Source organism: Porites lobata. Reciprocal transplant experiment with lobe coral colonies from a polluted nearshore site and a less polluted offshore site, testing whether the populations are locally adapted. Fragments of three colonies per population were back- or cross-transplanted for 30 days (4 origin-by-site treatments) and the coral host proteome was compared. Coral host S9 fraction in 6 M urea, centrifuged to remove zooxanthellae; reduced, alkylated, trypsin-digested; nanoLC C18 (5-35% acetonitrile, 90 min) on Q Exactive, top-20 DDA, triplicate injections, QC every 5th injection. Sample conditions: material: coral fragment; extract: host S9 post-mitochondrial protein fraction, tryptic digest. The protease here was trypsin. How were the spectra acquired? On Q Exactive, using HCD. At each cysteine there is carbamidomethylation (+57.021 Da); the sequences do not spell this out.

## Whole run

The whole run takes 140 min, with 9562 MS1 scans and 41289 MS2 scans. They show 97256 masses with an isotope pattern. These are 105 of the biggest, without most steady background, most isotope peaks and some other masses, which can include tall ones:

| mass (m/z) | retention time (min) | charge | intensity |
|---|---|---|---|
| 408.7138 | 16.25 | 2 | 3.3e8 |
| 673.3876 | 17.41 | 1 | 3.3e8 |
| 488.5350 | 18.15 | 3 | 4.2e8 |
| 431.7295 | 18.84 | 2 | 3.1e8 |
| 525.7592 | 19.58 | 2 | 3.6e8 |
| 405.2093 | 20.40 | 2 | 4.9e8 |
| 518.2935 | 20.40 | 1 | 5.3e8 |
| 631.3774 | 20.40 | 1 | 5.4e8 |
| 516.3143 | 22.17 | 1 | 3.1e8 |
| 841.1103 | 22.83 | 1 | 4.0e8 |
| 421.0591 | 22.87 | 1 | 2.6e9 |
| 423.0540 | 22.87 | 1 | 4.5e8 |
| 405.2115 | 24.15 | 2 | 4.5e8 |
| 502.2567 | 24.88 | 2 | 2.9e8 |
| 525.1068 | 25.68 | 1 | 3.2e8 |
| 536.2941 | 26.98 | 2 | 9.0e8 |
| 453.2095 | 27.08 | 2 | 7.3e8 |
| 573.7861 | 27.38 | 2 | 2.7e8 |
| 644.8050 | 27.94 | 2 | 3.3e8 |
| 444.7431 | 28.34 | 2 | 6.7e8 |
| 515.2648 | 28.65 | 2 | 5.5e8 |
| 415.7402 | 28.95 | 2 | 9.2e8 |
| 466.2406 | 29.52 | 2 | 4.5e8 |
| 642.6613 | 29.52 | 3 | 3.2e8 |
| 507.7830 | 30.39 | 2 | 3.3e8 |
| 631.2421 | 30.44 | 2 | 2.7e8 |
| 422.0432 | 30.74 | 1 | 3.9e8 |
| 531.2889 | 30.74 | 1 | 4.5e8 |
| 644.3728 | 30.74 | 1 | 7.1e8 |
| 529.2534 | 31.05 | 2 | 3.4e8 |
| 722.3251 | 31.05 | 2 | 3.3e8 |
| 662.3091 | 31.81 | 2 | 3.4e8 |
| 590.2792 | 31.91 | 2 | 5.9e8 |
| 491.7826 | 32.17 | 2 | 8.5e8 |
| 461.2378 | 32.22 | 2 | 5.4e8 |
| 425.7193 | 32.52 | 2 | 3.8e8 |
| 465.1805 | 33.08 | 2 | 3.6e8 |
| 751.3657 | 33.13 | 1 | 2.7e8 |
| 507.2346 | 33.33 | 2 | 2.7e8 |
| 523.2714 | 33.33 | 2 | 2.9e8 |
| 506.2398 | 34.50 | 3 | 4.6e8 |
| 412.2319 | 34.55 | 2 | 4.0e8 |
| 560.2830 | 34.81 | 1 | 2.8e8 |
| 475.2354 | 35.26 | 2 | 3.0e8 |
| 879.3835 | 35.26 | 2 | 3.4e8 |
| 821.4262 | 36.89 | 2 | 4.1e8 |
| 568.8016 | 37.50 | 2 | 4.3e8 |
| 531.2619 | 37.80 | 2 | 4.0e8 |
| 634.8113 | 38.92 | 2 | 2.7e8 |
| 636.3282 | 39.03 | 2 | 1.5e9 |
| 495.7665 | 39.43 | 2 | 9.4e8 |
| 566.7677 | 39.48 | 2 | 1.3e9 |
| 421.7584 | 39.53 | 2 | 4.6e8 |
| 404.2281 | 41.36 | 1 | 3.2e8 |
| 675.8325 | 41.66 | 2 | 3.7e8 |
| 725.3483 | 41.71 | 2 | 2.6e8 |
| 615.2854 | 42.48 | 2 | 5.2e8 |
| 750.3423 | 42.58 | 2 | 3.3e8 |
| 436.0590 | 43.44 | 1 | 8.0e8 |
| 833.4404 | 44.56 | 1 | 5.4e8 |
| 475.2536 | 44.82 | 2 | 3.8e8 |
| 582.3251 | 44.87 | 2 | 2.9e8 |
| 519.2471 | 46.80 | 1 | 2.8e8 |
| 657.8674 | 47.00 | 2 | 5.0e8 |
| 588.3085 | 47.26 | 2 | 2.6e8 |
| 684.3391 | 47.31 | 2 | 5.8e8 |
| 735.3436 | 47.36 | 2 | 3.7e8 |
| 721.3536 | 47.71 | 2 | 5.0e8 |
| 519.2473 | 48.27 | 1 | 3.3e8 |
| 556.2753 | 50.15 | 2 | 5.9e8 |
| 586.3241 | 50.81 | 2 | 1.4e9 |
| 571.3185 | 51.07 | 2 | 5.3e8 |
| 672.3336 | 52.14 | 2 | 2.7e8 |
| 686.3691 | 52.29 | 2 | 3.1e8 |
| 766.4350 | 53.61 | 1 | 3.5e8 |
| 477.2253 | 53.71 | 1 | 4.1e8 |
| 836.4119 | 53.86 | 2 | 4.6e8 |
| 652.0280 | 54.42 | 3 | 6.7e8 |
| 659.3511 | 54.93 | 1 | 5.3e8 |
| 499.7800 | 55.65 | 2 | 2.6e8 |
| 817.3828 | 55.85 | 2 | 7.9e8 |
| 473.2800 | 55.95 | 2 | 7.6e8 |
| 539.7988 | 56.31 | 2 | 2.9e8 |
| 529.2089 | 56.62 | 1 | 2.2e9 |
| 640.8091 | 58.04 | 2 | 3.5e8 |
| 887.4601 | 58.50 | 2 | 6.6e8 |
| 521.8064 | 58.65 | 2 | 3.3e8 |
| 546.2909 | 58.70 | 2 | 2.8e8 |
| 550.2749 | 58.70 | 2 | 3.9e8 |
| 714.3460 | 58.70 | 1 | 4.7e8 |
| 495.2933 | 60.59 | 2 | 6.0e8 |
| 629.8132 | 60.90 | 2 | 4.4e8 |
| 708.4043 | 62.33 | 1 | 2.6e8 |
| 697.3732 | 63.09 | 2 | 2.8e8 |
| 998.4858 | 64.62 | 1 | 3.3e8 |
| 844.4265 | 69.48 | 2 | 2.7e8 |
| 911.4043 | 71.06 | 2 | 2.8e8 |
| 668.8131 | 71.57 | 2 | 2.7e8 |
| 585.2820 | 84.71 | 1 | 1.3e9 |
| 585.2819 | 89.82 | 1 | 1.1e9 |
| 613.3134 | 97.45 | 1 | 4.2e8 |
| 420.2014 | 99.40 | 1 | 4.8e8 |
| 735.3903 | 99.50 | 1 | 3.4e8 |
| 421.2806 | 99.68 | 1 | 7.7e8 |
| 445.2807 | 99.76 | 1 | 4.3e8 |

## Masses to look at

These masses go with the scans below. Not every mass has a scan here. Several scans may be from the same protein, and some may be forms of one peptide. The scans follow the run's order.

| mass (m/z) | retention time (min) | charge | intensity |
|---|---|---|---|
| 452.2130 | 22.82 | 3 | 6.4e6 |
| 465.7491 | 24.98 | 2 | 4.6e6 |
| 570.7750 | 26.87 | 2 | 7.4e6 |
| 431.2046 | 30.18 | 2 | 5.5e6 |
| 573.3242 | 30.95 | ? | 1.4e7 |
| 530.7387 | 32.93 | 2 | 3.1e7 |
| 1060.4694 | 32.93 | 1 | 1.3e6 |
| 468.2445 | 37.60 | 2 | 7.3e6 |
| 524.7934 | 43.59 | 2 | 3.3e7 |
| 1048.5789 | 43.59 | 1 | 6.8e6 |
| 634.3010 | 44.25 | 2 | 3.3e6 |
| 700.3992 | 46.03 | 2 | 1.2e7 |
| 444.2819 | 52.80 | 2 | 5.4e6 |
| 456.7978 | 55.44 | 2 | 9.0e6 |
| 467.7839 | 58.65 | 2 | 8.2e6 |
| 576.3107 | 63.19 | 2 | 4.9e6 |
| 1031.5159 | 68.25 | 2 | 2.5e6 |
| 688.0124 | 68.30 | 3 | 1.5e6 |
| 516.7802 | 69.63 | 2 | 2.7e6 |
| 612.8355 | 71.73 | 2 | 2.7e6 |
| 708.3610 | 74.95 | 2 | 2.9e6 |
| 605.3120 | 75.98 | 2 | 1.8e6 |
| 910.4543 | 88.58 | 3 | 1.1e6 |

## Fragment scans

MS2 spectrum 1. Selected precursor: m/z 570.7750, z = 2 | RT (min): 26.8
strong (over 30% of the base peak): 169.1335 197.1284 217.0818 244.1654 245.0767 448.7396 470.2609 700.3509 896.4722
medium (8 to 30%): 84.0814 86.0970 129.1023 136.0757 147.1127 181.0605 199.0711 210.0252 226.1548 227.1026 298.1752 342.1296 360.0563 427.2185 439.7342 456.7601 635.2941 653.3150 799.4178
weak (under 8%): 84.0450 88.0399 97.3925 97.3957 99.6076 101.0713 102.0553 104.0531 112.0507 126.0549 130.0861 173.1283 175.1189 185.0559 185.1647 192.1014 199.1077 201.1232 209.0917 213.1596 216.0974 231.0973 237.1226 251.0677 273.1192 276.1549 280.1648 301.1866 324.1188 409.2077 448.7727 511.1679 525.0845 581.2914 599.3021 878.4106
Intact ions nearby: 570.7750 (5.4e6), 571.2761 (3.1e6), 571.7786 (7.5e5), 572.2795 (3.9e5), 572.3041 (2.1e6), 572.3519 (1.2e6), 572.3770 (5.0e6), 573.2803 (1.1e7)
Assignment: DEPVTEPEPK (prob. 99%)
From: STI1 domain-containing protein (PLOB_00046964, A0ABN8PRW5)
Annotated peaks:
* 147.1127 = y1
* 244.1654 = y2
* 470.2609 = y4
* 599.3021 = y5
* 700.3509 = y6
* 799.4178 = y7
* 896.4722 = y8
* 448.7396 = y8++
* 245.0767 = b2
* 342.1296 = b3
* 129.1023 = y1-H2O
* 130.0861 = y1-NH3
* 226.1548 = y2-H2O
* 581.2914 = y5-H2O
* 439.7342 = y8-H2O++
* 324.1188 = b3-H2O
* 88.0399 = a1
* 217.0818 = a2
* 169.1335 = int. PV-CO
* 173.1283 = int. VT-CO
* 197.1284 = int. PV
* 199.1077 = int. EP-CO
* 201.1232 = int. VT
* 209.0917 = int. EP-H2O
* 227.1026 = int. EP
* 231.0973 = int. TE
* 280.1648 = int. PVT-H2O
* 298.1752 = int. PVT
* 427.2185 = int. EPVT
* 653.3150 = int. PVTEPE
* 84.0450 = imm. E-H2O
* 84.0814 = imm. K-NH3
* 102.0553 = imm. E

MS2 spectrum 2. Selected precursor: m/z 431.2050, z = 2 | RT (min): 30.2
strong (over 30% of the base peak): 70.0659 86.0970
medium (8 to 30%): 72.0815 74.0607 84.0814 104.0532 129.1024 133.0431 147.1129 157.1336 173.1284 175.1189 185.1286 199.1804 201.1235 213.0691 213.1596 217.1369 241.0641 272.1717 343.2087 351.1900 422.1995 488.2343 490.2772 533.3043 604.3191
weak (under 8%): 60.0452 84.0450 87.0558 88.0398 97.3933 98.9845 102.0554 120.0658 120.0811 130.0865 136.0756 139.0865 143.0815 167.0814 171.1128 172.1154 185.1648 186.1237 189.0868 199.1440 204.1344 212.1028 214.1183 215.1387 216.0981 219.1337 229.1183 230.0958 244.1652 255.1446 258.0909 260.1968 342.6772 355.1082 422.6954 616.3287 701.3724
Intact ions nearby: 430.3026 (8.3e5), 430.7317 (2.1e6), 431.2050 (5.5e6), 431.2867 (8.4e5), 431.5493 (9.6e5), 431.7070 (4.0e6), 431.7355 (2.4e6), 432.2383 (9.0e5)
Assignment: CPNFAPR (prob. 99%)
From: Serine protease (PLOB_00008936, A0ABN8QNN2)
Annotated peaks:
* 175.1189 = y1
* 272.1717 = y2
* 343.2087 = y3
* 490.2772 = y4
* 604.3191 = y5
* 701.3724 = y6
* 351.1900 = y6++
* 258.0909 = b2
* 255.1446 = y2-NH3
* 342.6772 = y6-NH3++
* 355.1082 = b3-NH3
* 133.0431 = a1
* 230.0958 = a2
* 422.1995 = precursor-H2O++
* 422.6954 = precursor-NH3++
* 70.0659 = imm. P
* 87.0558 = imm. N
* 120.0811 = imm. F

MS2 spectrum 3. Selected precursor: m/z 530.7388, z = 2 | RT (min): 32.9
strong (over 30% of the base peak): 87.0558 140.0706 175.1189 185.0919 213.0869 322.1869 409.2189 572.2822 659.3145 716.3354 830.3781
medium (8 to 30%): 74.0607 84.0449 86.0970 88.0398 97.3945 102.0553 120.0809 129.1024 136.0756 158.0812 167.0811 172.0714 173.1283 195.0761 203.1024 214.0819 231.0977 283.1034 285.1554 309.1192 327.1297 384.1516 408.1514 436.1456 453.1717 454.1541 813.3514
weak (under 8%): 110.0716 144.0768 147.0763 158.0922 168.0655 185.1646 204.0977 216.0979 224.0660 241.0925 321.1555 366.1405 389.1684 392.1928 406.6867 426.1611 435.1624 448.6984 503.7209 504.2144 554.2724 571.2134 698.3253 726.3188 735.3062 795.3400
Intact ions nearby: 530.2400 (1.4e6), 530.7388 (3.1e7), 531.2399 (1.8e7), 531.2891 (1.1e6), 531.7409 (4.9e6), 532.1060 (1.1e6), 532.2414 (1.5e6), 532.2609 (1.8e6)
Assignment: ETNGSYSFR (prob. 99%)
From: Serine protease (PLOB_00008936, A0ABN8QNN2)
Annotated peaks:
* 175.1189 = y1
* 322.1869 = y2
* 409.2189 = y3
* 572.2822 = y4
* 659.3145 = y5
* 716.3354 = y6
* 830.3781 = y7
* 231.0977 = b2
* 158.0922 = y1-NH3
* 392.1928 = y3-NH3
* 554.2724 = y4-H2O
* 321.1555 = y5-H2O++
* 698.3253 = y6-H2O
* 813.3514 = y7-NH3
* 406.6867 = y7-H2O++
* 213.0869 = b2-H2O
* 327.1297 = b3-H2O
* 384.1516 = b4-H2O
* 102.0553 = a1
* 203.1024 = a2
* 144.0768 = int. NG-CO
* 172.0714 = int. NG
* 216.0979 = int. TN
* 74.0607 = imm. T
* 84.0449 = imm. E-H2O
* 87.0558 = imm. N
* 120.0809 = imm. F
* 136.0756 = imm. Y

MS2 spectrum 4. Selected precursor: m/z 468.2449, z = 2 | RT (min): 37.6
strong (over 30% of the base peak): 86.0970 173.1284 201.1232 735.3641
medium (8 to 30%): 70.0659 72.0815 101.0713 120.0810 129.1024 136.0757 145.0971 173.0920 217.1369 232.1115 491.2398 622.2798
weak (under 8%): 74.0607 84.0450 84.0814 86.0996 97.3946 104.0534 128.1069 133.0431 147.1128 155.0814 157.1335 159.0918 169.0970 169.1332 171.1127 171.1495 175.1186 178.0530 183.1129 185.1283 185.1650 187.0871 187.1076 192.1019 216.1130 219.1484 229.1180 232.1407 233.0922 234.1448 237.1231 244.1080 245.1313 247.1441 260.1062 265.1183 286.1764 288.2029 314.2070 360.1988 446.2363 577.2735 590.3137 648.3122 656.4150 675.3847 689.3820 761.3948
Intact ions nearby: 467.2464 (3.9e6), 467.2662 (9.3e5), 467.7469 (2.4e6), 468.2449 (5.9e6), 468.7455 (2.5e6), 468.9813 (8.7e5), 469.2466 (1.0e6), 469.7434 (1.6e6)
Assignment: TVIMMQGR (prob. 95%)
From: Purine nucleoside phosphorylase (PLOB_00008232, A0ABN8NAB8)
Annotated peaks:
* 175.1186 = y1
* 232.1407 = y2
* 360.1988 = y3
* 491.2398 = y4
* 622.2798 = y5
* 735.3641 = y6
* 201.1232 = b2
* 314.2070 = b3
* 183.1129 = b2-H2O
* 74.0607 = a1
* 173.1284 = a2
* 217.1369 = int. IM-CO
* 232.1115 = int. MQ-CO
* 245.1313 = int. IM
* 260.1062 = int. MQ
* 72.0815 = imm. V
* 84.0450 = imm. Q-NH3
* 86.0970 = imm. L/I
* 101.0713 = imm. Q
* 104.0534 = imm. M
Probable second peptide in the scan: TALAMGVDR (2+, m/z 467.25): b2 173.0920, b3 286.1764, y4 446.2363, y5 577.2735, y6 648.3122, y7 761.3948

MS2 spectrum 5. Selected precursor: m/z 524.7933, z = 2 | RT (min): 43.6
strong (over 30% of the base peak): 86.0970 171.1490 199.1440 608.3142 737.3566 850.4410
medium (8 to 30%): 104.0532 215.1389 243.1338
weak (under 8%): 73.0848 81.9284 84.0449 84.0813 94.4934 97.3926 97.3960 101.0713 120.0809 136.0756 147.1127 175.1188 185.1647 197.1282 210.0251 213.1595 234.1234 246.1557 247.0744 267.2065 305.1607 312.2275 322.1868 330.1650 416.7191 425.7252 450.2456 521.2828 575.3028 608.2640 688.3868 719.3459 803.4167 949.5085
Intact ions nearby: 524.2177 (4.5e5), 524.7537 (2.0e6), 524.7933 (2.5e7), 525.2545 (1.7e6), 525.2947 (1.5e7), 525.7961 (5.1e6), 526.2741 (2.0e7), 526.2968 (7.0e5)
Assignment: VVIESAQFR (prob. 99%)
From: Serine protease (PLOB_00008936, A0ABN8QNN2)
Annotated peaks:
* 175.1188 = y1
* 322.1868 = y2
* 450.2456 = y3
* 521.2828 = y4
* 608.3142 = y5
* 737.3566 = y6
* 850.4410 = y7
* 425.7252 = y7++
* 949.5085 = y8
* 199.1440 = b2
* 312.2275 = b3
* 305.1607 = y2-NH3
* 719.3459 = y6-H2O
* 416.7191 = y7-H2O++
* 171.1490 = a2
* 185.1647 = int. VI-CO
* 213.1595 = int. VI
* 215.1389 = int. IE-CO
* 243.1338 = int. IE
* 330.1650 = int. IES
* 84.0449 = imm. E-H2O
* 86.0970 = imm. L/I
* 101.0713 = imm. Q
* 120.0809 = imm. F

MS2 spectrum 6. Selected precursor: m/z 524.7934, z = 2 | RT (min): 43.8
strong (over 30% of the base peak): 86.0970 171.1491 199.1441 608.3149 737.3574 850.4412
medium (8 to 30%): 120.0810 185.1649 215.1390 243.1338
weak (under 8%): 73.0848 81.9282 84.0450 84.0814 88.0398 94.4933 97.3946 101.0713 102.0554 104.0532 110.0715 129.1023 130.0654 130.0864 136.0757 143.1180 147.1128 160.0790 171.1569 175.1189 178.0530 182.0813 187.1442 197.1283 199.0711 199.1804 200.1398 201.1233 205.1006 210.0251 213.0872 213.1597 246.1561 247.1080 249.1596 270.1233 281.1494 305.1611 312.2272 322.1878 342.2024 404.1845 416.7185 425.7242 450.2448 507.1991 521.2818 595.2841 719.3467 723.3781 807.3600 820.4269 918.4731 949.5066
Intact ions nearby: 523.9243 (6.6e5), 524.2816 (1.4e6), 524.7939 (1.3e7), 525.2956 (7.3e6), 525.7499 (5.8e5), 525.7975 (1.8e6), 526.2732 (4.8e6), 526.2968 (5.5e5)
Same precursor as scan 5 and at about the same time. Recurring here: scan 5's y2, y3, y4, y5, y6, y7, y7++ and y8.
Assignment: VVIESAQFR (prob. 99%)
From: Serine protease (PLOB_00008936, A0ABN8QNN2)
Annotated peaks:
* 175.1189 = y1
* 322.1878 = y2
* 450.2448 = y3
* 521.2818 = y4
* 608.3149 = y5
* 737.3574 = y6
* 850.4412 = y7
* 425.7242 = y7++
* 949.5066 = y8
* 199.1441 = b2
* 312.2272 = b3
* 305.1611 = y2-NH3
* 719.3467 = y6-H2O
* 416.7185 = y7-H2O++
* 171.1491 = a2
* 185.1649 = int. VI-CO
* 213.1597 = int. VI
* 215.1390 = int. IE-CO
* 243.1338 = int. IE
* 342.2024 = int. VIE
* 84.0450 = imm. E-H2O
* 86.0970 = imm. L/I
* 101.0713 = imm. Q
* 102.0554 = imm. E
* 120.0810 = imm. F

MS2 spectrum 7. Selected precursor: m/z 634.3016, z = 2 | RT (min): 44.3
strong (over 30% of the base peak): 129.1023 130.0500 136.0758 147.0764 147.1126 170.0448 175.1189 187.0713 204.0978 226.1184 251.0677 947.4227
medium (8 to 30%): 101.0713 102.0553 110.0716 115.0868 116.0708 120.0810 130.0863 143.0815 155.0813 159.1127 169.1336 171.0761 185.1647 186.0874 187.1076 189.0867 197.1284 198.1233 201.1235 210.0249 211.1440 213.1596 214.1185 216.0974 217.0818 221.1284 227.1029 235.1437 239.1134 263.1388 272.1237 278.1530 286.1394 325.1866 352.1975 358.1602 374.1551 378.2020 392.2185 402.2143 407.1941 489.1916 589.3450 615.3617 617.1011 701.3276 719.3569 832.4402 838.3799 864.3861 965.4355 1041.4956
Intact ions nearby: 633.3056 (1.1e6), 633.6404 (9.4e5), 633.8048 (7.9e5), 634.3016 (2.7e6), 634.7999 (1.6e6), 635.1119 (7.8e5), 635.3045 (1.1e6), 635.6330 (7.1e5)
Assignment: THLYEGYTVGQ (prob. 99%)
From: Purine nucleoside phosphorylase (PLOB_00008232, A0ABN8NAB8)
Annotated peaks:
* 147.0764 = y1
* 204.0978 = y2
* 239.1134 = b2
* 352.1975 = b3
* 701.3276 = b6
* 864.3861 = b7
* 965.4355 = b8
* 130.0500 = y1-NH3
* 186.0874 = y2-H2O
* 187.0713 = y2-NH3
* 286.1394 = y3-NH3
* 947.4227 = b8-H2O
* 101.0713 = imm. Q
* 102.0553 = imm. E
* 110.0716 = imm. H
* 136.0758 = imm. Y

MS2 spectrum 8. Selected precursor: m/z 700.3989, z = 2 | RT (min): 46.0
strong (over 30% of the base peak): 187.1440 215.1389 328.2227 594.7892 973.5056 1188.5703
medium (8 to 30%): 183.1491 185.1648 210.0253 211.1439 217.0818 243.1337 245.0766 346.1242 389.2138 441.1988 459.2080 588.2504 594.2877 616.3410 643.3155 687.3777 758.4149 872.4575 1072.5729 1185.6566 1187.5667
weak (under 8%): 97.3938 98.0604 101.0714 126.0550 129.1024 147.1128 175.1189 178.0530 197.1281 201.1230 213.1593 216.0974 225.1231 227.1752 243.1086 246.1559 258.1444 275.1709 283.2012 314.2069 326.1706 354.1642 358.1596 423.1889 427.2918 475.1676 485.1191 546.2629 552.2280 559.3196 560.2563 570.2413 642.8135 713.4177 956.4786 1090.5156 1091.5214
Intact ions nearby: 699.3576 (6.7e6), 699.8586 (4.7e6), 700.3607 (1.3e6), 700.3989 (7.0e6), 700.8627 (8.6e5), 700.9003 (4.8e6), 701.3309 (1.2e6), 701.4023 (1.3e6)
Assignment: TLIVTNAAGGLNQK (prob. 99%)
From: Purine nucleoside phosphorylase (PLOB_00008232, A0ABN8NAB8)
Annotated peaks:
* 147.1128 = y1
* 275.1709 = y2
* 389.2138 = y3
* 559.3196 = y5
* 616.3410 = y6
* 687.3777 = y7
* 758.4149 = y8
* 872.4575 = y9
* 973.5056 = y10
* 1072.5729 = y11
* 1185.6566 = y12
* 215.1389 = b2
* 328.2227 = b3
* 427.2918 = b4
* 713.4177 = b7
* 129.1024 = y1-H2O
* 258.1444 = y2-NH3
* 956.4786 = y10-NH3
* 197.1281 = b2-H2O
* 187.1440 = a2
* 185.1648 = int. IV-CO
* 201.1230 = int. VT
* 213.1593 = int. IV
* 216.0974 = int. TN
* 227.1752 = int. LI
* 243.1086 = int. NQ
* 314.2069 = int. IVT
* 101.0714 = imm. Q

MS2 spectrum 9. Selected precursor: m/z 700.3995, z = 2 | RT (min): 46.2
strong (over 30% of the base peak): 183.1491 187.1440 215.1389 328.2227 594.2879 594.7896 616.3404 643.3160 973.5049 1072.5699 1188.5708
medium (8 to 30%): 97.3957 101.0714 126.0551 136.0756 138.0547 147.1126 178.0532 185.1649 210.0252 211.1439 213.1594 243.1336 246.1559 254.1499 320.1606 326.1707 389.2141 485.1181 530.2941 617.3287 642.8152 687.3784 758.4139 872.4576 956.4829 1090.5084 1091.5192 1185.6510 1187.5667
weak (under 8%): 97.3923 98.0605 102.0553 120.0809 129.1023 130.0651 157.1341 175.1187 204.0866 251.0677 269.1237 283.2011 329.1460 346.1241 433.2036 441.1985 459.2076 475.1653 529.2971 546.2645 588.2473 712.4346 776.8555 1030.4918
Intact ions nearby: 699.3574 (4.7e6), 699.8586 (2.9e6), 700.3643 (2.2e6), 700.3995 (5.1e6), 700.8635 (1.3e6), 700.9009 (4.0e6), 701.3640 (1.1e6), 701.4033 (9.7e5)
Same precursor as scan 8 and at about the same time. The peaks in common include scan 8's y3, y6, y7, y8, y9, y10, y11 and y12.
Assignment: TLIVTNAAGGLNQK (prob. 99%)
From: Purine nucleoside phosphorylase (PLOB_00008232, A0ABN8NAB8)
Annotated peaks:
* 147.1126 = y1
* 389.2141 = y3
* 616.3404 = y6
* 687.3784 = y7
* 758.4139 = y8
* 872.4576 = y9
* 973.5049 = y10
* 1072.5699 = y11
* 1185.6510 = y12
* 215.1389 = b2
* 328.2227 = b3
* 129.1023 = y1-H2O
* 956.4829 = y10-NH3
* 187.1440 = a2
* 101.0714 = imm. Q

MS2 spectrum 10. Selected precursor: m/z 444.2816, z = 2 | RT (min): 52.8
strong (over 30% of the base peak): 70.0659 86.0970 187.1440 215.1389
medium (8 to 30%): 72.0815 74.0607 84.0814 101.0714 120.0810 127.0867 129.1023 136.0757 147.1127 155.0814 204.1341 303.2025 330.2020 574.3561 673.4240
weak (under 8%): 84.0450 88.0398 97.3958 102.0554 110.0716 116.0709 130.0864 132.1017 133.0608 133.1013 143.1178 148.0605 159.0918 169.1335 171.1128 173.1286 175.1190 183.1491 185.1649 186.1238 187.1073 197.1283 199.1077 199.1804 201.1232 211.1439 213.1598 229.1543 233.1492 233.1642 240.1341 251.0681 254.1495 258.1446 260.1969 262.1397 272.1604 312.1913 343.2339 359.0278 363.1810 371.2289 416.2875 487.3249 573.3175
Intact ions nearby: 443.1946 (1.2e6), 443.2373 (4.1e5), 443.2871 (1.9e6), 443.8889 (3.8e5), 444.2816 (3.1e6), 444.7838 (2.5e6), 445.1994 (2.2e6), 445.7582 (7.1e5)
Assignment: TLVSAIVGK (prob. 99%)
From: Purine nucleoside phosphorylase (PLOB_00008232, A0ABN8NAB8)
Annotated peaks:
* 147.1127 = y1
* 204.1341 = y2
* 303.2025 = y3
* 416.2875 = y4
* 487.3249 = y5
* 574.3561 = y6
* 673.4240 = y7
* 215.1389 = b2
* 129.1023 = y1-H2O
* 130.0864 = y1-NH3
* 186.1238 = y2-H2O
* 187.1073 = y2-NH3
* 197.1283 = b2-H2O
* 74.0607 = a1
* 187.1440 = a2
* 185.1649 = int. LV-CO
* 213.1598 = int. LV
* 240.1341 = int. VSA-H2O
* 254.1495 = int. SAI-H2O
* 258.1446 = int. VSA
* 272.1604 = int. SAI
* 371.2289 = int. LVSA
* 72.0815 = imm. V
* 84.0814 = imm. K-NH3
* 86.0970 = imm. L/I

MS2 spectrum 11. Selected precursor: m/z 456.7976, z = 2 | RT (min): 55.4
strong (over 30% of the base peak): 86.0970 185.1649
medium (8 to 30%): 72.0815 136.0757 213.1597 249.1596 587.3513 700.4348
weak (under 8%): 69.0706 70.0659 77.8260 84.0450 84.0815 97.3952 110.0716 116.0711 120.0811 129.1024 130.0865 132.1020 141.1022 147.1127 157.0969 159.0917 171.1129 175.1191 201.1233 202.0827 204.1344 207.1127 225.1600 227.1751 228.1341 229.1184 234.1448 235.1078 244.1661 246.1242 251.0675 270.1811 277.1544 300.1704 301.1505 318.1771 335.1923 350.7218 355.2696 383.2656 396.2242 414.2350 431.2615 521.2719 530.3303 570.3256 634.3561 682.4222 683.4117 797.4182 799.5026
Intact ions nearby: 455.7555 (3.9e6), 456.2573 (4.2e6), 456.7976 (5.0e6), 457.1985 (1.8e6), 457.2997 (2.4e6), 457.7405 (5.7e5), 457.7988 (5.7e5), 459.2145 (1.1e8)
Assignment: LVLGVLNGK (prob. 99%)
From: Purine nucleoside phosphorylase (PLOB_00008232, A0ABN8NAB8)
Annotated peaks:
* 147.1127 = y1
* 204.1344 = y2
* 318.1771 = y3
* 431.2615 = y4
* 530.3303 = y5
* 587.3513 = y6
* 700.4348 = y7
* 350.7218 = y7++
* 799.5026 = y8
* 213.1597 = b2
* 383.2656 = b4
* 129.1024 = y1-H2O
* 130.0865 = y1-NH3
* 301.1505 = y3-NH3
* 414.2350 = y4-NH3
* 570.3256 = y6-NH3
* 683.4117 = y7-NH3
* 185.1649 = a2
* 355.2696 = a4
* 157.0969 = int. GV
* 171.1129 = int. LG
* 228.1341 = int. LN
* 270.1811 = int. VLG
* 72.0815 = imm. V
* 84.0815 = imm. K-NH3
* 86.0970 = imm. L/I

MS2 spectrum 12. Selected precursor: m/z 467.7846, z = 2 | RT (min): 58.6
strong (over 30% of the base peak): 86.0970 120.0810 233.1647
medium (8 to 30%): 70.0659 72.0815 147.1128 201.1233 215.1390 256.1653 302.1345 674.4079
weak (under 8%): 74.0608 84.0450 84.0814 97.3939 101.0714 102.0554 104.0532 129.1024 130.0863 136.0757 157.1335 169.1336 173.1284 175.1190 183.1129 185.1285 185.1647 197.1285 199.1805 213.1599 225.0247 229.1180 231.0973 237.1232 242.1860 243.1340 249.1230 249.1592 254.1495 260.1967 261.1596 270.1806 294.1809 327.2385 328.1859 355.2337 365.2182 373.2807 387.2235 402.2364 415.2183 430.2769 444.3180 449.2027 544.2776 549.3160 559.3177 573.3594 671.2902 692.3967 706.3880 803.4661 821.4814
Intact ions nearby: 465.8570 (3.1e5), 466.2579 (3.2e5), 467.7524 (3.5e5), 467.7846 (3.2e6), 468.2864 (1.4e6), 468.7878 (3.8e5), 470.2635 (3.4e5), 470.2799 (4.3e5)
Assignment: LFTEAILK (prob. 99%)
From: STI1 domain-containing protein (PLOB_00046964, A0ABN8PRW5)
Annotated peaks:
* 147.1128 = y1
* 260.1967 = y2
* 373.2807 = y3
* 444.3180 = y4
* 573.3594 = y5
* 674.4079 = y6
* 821.4814 = y7
* 261.1596 = b2
* 129.1024 = y1-H2O
* 130.0863 = y1-NH3
* 242.1860 = y2-H2O
* 803.4661 = y7-H2O
* 402.2364 = y7-H2O++
* 544.2776 = b5-H2O
* 233.1647 = a2
* 157.1335 = int. AI-CO
* 185.1285 = int. AI
* 231.0973 = int. TE
* 249.1230 = int. FT
* 302.1345 = int. TEA
* 415.2183 = int. TEAI
* 449.2027 = int. FTEA
* 74.0608 = imm. T
* 84.0450 = imm. E-H2O
* 84.0814 = imm. K-NH3
* 86.0970 = imm. L/I
* 102.0554 = imm. E
* 120.0810 = imm. F

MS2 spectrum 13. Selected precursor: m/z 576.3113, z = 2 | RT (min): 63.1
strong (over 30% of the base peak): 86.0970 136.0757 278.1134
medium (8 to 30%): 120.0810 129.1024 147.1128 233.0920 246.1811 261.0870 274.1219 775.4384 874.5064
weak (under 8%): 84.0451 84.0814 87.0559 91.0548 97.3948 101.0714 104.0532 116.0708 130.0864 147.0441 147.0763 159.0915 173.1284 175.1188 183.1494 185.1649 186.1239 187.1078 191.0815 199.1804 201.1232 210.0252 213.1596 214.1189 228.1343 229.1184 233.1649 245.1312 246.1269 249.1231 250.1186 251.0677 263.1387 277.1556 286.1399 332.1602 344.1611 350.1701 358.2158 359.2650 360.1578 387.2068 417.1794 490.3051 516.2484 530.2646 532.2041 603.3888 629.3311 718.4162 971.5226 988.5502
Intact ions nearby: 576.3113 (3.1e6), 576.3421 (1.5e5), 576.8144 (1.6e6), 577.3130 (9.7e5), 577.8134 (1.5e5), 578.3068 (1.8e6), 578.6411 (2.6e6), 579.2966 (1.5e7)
Assignment: YNVGDIMIVK (prob. 99%)
From: Purine nucleoside phosphorylase (PLOB_00008232, A0ABN8NAB8)
Annotated peaks:
* 147.1128 = y1
* 246.1811 = y2
* 359.2650 = y3
* 490.3051 = y4
* 603.3888 = y5
* 718.4162 = y6
* 775.4384 = y7
* 874.5064 = y8
* 988.5502 = y9
* 278.1134 = b2
* 129.1024 = y1-H2O
* 130.0864 = y1-NH3
* 971.5226 = y9-NH3
* 261.0870 = b2-NH3
* 360.1578 = b3-NH3
* 417.1794 = b4-NH3
* 532.2041 = b5-NH3
* 250.1186 = a2
* 185.1649 = int. IV-CO
* 186.1239 = int. NV-CO
* 201.1232 = int. DI-CO
* 213.1596 = int. IV
* 214.1189 = int. NV
* 229.1184 = int. DI
* 245.1312 = int. IM
* 286.1399 = int. GDI
* 358.2158 = int. IMI
* 84.0814 = imm. K-NH3
* 86.0970 = imm. L/I
* 87.0559 = imm. N
* 104.0532 = imm. M
* 136.0757 = imm. Y

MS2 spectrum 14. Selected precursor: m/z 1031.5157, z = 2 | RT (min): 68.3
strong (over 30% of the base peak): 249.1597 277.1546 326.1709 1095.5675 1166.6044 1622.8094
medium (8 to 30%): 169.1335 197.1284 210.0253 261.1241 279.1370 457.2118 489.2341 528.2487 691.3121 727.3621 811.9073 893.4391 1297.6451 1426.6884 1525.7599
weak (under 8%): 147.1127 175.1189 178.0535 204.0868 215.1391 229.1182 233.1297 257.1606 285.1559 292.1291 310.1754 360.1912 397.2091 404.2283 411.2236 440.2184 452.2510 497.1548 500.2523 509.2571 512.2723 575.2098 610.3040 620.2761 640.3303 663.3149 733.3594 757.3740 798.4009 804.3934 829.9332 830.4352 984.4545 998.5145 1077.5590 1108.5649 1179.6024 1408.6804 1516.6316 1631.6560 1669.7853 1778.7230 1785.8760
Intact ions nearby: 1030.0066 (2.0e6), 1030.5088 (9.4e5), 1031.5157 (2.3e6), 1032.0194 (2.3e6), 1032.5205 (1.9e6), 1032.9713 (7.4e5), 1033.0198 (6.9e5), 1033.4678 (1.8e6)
Assignment: YIYPVEMAPSLASQTTYK (prob. 99%)
From: Serine protease (PLOB_00008936, A0ABN8QNN2)
Annotated peaks:
* 147.1127 = y1
* 310.1754 = y2
* 411.2236 = y3
* 512.2723 = y4
* 640.3303 = y5
* 727.3621 = y6
* 798.4009 = y7
* 998.5145 = y9
* 1095.5675 = y10
* 1166.6044 = y11
* 1297.6451 = y12
* 1426.6884 = y13
* 1525.7599 = y14
* 1622.8094 = y15
* 811.9073 = y15++
* 1785.8760 = y16
* 893.4391 = y16++
* 277.1546 = b2
* 440.2184 = b3
* 1077.5590 = y10-H2O
* 1408.6804 = y13-H2O
* 249.1597 = a2
* 169.1335 = int. PV-CO
* 197.1284 = int. PV
* 229.1182 = int. VE
* 233.1297 = int. YP-CO
* 261.1241 = int. YP
* 326.1709 = int. PVE
* 360.1912 = int. YPV
* 457.2118 = int. PVEM
* 489.2341 = int. YPVE
* 528.2487 = int. PVEMA

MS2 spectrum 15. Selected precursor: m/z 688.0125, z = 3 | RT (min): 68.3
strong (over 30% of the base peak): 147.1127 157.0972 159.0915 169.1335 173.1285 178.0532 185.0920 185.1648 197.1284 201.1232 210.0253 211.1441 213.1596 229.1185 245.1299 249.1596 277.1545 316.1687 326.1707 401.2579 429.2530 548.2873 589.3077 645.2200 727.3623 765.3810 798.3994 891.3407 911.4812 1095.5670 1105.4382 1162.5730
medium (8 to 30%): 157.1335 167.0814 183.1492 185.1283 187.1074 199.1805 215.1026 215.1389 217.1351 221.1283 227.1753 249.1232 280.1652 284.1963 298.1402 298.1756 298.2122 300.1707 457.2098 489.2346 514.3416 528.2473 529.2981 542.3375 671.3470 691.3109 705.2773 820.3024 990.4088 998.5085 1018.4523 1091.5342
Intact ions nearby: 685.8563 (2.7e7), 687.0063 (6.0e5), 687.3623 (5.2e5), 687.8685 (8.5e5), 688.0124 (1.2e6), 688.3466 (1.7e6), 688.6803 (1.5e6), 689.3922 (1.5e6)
Same neutral mass as scan 14, at another charge and at about the same time. Recurring here: scan 14's b2, y1, y6, y7, y9 and y10.
Assignment: YIYPVEMAPSLASQTTYK (prob. 90%)
From: Serine protease (PLOB_00008936, A0ABN8QNN2)
Annotated peaks:
* 147.1127 = y1
* 727.3623 = y6
* 798.3994 = y7
* 911.4812 = y8
* 998.5085 = y9
* 1095.5670 = y10
* 548.2873 = y10++
* 277.1545 = b2
* 765.3810 = b6
* 249.1596 = a2
* 280.1652 = int. PSL-H2O
* 298.1756 = int. PSL
* 326.1707 = int. PVE
* 457.2098 = int. PVEM
* 489.2346 = int. YPVE
* 528.2473 = int. PVEMA

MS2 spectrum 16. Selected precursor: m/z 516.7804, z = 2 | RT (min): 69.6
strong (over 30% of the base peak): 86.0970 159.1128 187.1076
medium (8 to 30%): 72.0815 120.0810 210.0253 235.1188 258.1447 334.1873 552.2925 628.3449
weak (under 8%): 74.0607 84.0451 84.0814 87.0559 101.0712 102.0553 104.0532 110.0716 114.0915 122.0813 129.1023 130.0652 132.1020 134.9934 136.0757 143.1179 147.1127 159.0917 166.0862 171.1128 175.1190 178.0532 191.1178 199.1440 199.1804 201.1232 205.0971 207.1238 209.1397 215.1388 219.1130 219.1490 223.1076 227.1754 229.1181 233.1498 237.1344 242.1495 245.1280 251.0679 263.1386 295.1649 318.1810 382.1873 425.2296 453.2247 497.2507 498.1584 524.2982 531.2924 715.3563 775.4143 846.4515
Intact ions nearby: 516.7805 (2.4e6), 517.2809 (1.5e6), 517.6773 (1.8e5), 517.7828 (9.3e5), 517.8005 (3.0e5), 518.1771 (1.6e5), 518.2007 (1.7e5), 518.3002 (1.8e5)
Assignment: SVAFPHVYL (prob. 99%)
From: Serine protease (PLOB_00008936, A0ABN8QNN2)
Annotated peaks:
* 132.1020 = y1
* 295.1649 = y2
* 531.2924 = y4
* 628.3449 = y5
* 775.4143 = y6
* 846.4515 = y7
* 187.1076 = b2
* 258.1447 = b3
* 114.0915 = y1-H2O
* 159.1128 = a2
* 143.1179 = int. VA-CO
* 171.1128 = int. VA
* 191.1178 = int. AF-CO
* 207.1238 = int. PH-CO
* 209.1397 = int. HV-CO
* 219.1130 = int. AF
* 235.1188 = int. PH
* 237.1344 = int. HV
* 245.1280 = int. FP
* 263.1386 = int. VY
* 318.1810 = int. VAF
* 334.1873 = int. PHV
* 382.1873 = int. FPH
* 453.2247 = int. AFPH
* 497.2507 = int. PHVY
* 72.0815 = imm. V
* 86.0970 = imm. L/I
* 110.0716 = imm. H
* 120.0810 = imm. F
* 136.0757 = imm. Y

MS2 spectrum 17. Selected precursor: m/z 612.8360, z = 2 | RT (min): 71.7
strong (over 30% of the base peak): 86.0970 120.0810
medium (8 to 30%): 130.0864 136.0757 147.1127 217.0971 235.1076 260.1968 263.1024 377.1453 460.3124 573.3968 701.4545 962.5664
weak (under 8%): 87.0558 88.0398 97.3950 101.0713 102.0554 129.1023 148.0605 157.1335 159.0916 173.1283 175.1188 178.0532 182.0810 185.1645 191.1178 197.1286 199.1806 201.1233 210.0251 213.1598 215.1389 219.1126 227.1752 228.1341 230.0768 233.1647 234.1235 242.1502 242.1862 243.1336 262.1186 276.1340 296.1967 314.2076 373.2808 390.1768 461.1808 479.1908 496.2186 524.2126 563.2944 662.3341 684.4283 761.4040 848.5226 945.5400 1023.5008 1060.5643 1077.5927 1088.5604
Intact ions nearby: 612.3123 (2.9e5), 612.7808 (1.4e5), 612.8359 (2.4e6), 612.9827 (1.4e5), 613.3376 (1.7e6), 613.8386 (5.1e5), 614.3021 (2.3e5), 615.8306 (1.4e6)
Assignment: FDNFQLSLLK (prob. 99%)
From: STI1 domain-containing protein (PLOB_00046964, A0ABN8PRW5)
Annotated peaks:
* 147.1127 = y1
* 260.1968 = y2
* 373.2808 = y3
* 460.3124 = y4
* 573.3968 = y5
* 701.4545 = y6
* 848.5226 = y7
* 962.5664 = y8
* 1077.5927 = y9
* 263.1024 = b2
* 377.1453 = b3
* 524.2126 = b4
* 129.1023 = y1-H2O
* 130.0864 = y1-NH3
* 242.1862 = y2-H2O
* 684.4283 = y6-NH3
* 945.5400 = y8-NH3
* 235.1076 = a2
* 496.2186 = a4
* 173.1283 = int. LS-CO
* 199.1806 = int. LL-CO
* 201.1233 = int. LS
* 227.1752 = int. LL
* 230.0768 = int. DN
* 234.1235 = int. NF-CO
* 242.1502 = int. QL
* 262.1186 = int. NF
* 276.1340 = int. FQ
* 296.1967 = int. LSL-H2O
* 314.2076 = int. LSL
* 390.1768 = int. NFQ
* 86.0970 = imm. L/I
* 87.0558 = imm. N
* 88.0398 = imm. D
* 101.0713 = imm. Q
* 120.0810 = imm. F

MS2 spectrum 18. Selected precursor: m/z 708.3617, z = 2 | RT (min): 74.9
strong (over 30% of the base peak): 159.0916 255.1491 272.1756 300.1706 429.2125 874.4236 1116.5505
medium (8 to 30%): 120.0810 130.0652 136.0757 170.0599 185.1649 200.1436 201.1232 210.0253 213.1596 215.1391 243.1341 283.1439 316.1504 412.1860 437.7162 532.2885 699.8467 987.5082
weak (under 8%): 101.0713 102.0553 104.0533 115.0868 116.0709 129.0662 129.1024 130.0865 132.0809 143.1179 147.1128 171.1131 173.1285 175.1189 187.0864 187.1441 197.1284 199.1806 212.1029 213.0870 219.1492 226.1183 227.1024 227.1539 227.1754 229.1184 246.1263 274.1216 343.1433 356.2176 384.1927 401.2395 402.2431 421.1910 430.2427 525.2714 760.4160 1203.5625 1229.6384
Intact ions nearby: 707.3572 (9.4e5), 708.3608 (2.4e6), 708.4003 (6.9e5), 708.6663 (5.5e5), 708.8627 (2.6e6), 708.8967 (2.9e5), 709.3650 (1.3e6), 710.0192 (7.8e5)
Assignment: WLELPNMPYPR (prob. 99%)
From: Kelch repeat-containing protein (PLOB_00024218, A0ABN8NNA0)
Annotated peaks:
* 175.1189 = y1
* 532.2885 = y4
* 874.4236 = y7
* 437.7162 = y7++
* 987.5082 = y8
* 1116.5505 = y9
* 1229.6384 = y10
* 300.1706 = b2
* 429.2125 = b3
* 699.8467 = precursor-NH3++
* 212.1029 = int. PN
* 215.1391 = int. LE-CO
* 243.1341 = int. LE
* 343.1433 = int. PNM
* 356.2176 = int. LEL
* 102.0553 = imm. E
* 104.0533 = imm. M
* 136.0757 = imm. Y
* 159.0916 = imm. W

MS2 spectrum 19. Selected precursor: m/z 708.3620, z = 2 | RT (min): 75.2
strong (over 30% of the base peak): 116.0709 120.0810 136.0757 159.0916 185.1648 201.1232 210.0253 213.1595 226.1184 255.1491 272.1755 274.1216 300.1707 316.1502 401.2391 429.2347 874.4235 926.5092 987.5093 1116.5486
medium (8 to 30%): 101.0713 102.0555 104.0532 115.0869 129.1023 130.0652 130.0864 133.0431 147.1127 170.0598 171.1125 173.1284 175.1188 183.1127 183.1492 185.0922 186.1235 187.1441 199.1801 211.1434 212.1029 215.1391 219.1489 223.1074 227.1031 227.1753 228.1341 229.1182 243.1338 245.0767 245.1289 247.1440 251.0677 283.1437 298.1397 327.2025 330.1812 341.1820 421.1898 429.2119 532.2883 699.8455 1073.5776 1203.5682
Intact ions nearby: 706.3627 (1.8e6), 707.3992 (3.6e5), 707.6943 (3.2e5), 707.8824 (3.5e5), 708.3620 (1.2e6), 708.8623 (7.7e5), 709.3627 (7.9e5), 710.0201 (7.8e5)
Same precursor as scan 18 and at about the same time. Shared peaks include scan 18's b2, b3, y1, y4, y7, y8 and y9.
Assignment: WLELPNMPYPR (prob. 99%)
From: Kelch repeat-containing protein (PLOB_00024218, A0ABN8NNA0)
Annotated peaks:
* 175.1188 = y1
* 532.2883 = y4
* 874.4235 = y7
* 987.5093 = y8
* 1116.5486 = y9
* 300.1707 = b2
* 429.2119 = b3
* 699.8455 = precursor-NH3++
* 102.0555 = imm. E
* 104.0532 = imm. M
* 136.0757 = imm. Y
* 159.0916 = imm. W

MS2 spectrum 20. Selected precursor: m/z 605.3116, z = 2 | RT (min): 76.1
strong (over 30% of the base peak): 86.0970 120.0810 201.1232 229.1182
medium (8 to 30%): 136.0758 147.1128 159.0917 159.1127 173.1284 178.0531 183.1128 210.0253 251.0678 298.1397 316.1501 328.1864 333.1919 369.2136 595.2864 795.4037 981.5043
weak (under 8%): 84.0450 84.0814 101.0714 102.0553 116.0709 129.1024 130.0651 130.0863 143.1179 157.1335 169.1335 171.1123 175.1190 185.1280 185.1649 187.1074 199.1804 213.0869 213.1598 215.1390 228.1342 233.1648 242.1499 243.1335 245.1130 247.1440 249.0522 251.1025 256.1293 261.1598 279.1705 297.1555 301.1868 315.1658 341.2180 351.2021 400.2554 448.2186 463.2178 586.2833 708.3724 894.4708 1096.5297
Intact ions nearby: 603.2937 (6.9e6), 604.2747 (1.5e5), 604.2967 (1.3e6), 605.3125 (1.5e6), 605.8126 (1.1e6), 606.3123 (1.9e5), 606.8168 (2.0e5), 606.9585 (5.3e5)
Assignment: LDSVSLFDWK (prob. 99%)
From: Kelch repeat-containing protein (PLOB_00024218, A0ABN8NNA0)
Annotated peaks:
* 147.1128 = y1
* 333.1919 = y2
* 448.2186 = y3
* 595.2864 = y4
* 708.3724 = y5
* 795.4037 = y6
* 894.4708 = y7
* 981.5043 = y8
* 1096.5297 = y9
* 229.1182 = b2
* 316.1501 = b3
* 129.1024 = y1-H2O
* 130.0863 = y1-NH3
* 298.1397 = b3-H2O
* 201.1232 = a2
* 159.1127 = int. SV-CO
* 187.1074 = int. SV
* 233.1648 = int. LF-CO
* 261.1598 = int. LF
* 463.2178 = int. SLFD
* 84.0814 = imm. K-NH3
* 86.0970 = imm. L/I
* 120.0810 = imm. F
* 159.0917 = imm. W

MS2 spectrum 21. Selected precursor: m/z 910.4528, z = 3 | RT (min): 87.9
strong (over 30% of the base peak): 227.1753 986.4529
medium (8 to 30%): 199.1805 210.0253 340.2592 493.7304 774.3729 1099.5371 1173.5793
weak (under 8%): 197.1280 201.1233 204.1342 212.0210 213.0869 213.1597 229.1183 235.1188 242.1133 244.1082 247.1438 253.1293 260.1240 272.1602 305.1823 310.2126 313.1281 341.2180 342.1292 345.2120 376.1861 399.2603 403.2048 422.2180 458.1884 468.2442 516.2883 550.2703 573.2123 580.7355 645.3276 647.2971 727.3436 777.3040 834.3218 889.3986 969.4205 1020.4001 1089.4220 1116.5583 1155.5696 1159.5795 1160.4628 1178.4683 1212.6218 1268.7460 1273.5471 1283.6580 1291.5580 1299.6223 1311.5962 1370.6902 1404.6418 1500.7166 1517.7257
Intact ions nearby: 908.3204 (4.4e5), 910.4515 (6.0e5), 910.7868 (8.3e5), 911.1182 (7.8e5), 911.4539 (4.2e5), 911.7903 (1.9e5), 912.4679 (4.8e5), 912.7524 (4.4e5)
Assignment: ILLPGTSDDGFGWSAIIPDEELNNR (prob. 99%)
From: Serine protease (PLOB_00008936, A0ABN8QNN2)
Annotated peaks:
* 403.2048 = y3
* 516.2883 = y4
* 645.3276 = y5
* 774.3729 = y6
* 889.3986 = y7
* 986.4529 = y8
* 493.7304 = y8++
* 1099.5371 = y9
* 550.2703 = y9++
* 1212.6218 = y10
* 1283.6580 = y11
* 1370.6902 = y12
* 227.1753 = b2
* 340.2592 = b3
* 1116.5583 = b11
* 1173.5793 = b12
* 1517.7257 = b15
* 969.4205 = y8-NH3
* 1299.6223 = y24-H2O++
* 1155.5696 = b12-H2O
* 199.1805 = a2
* 213.0869 = int. PD
* 244.1082 = int. GW
* 272.1602 = int. SAI
* 342.1292 = int. PDE
* 458.1884 = int. PGTSD
* 573.2123 = int. PGTSDD

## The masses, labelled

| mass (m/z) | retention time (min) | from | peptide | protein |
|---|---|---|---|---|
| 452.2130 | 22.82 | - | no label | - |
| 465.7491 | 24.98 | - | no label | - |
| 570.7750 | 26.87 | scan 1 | DEPVTEPEPK | STI1 domain-containing protein (A0ABN8PRW5) |
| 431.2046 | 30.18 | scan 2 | CPNFAPR | Serine protease (A0ABN8QNN2) |
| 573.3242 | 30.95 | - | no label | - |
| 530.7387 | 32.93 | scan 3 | ETNGSYSFR | Serine protease (A0ABN8QNN2) |
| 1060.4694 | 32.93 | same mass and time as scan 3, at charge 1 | ETNGSYSFR | Serine protease (A0ABN8QNN2) |
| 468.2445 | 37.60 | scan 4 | TVIMMQGR | Purine nucleoside phosphorylase (A0ABN8NAB8) |
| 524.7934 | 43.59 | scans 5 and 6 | VVIESAQFR | Serine protease (A0ABN8QNN2) |
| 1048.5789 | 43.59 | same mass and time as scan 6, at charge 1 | VVIESAQFR | Serine protease (A0ABN8QNN2) |
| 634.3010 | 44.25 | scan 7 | THLYEGYTVGQ | Purine nucleoside phosphorylase (A0ABN8NAB8) |
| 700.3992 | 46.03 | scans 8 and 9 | TLIVTNAAGGLNQK | Purine nucleoside phosphorylase (A0ABN8NAB8) |
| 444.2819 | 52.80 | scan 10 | TLVSAIVGK | Purine nucleoside phosphorylase (A0ABN8NAB8) |
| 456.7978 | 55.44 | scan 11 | LVLGVLNGK | Purine nucleoside phosphorylase (A0ABN8NAB8) |
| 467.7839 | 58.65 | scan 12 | LFTEAILK | STI1 domain-containing protein (A0ABN8PRW5) |
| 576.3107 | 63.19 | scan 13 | YNVGDIMIVK | Purine nucleoside phosphorylase (A0ABN8NAB8) |
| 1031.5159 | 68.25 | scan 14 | YIYPVEMAPSLASQTTYK | Serine protease (A0ABN8QNN2) |
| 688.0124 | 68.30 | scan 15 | YIYPVEMAPSLASQTTYK | Serine protease (A0ABN8QNN2) |
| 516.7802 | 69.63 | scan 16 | SVAFPHVYL | Serine protease (A0ABN8QNN2) |
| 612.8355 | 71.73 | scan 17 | FDNFQLSLLK | STI1 domain-containing protein (A0ABN8PRW5) |
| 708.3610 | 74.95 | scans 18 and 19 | WLELPNMPYPR | Kelch repeat-containing protein (A0ABN8NNA0) |
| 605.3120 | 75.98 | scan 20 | LDSVSLFDWK | Kelch repeat-containing protein (A0ABN8NNA0) |
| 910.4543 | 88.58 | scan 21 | ILLPGTSDDGFGWSAIIPDEELNNR | Serine protease (A0ABN8QNN2) |

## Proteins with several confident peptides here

- Scans 1, 12 and 17: 3 peptides of STI1 domain-containing protein (PLOB_00046964, A0ABN8PRW5). These scans cover residues 5-14, 68-77 and 150-157 of its 423 residues.
- Scans 2, 3, 5, 6, 14, 15, 16 and 21: 6 peptides of Serine protease (PLOB_00008936, A0ABN8QNN2). These scans cover residues 120-144, 209-215, 238-246, 278-304 and 343-351 of its 401 residues.
- Scans 4, 7, 8, 9, 10, 11 and 13: 6 peptides of Purine nucleoside phosphorylase (PLOB_00008232, A0ABN8NAB8). These scans cover residues 76-103, 118-141 and 282-290 of its 291 residues.
- Scans 18, 19 and 20: 2 peptides of Kelch repeat-containing protein (PLOB_00024218, A0ABN8NNA0). These scans cover residues 82-91 and 238-248 of its 308 residues.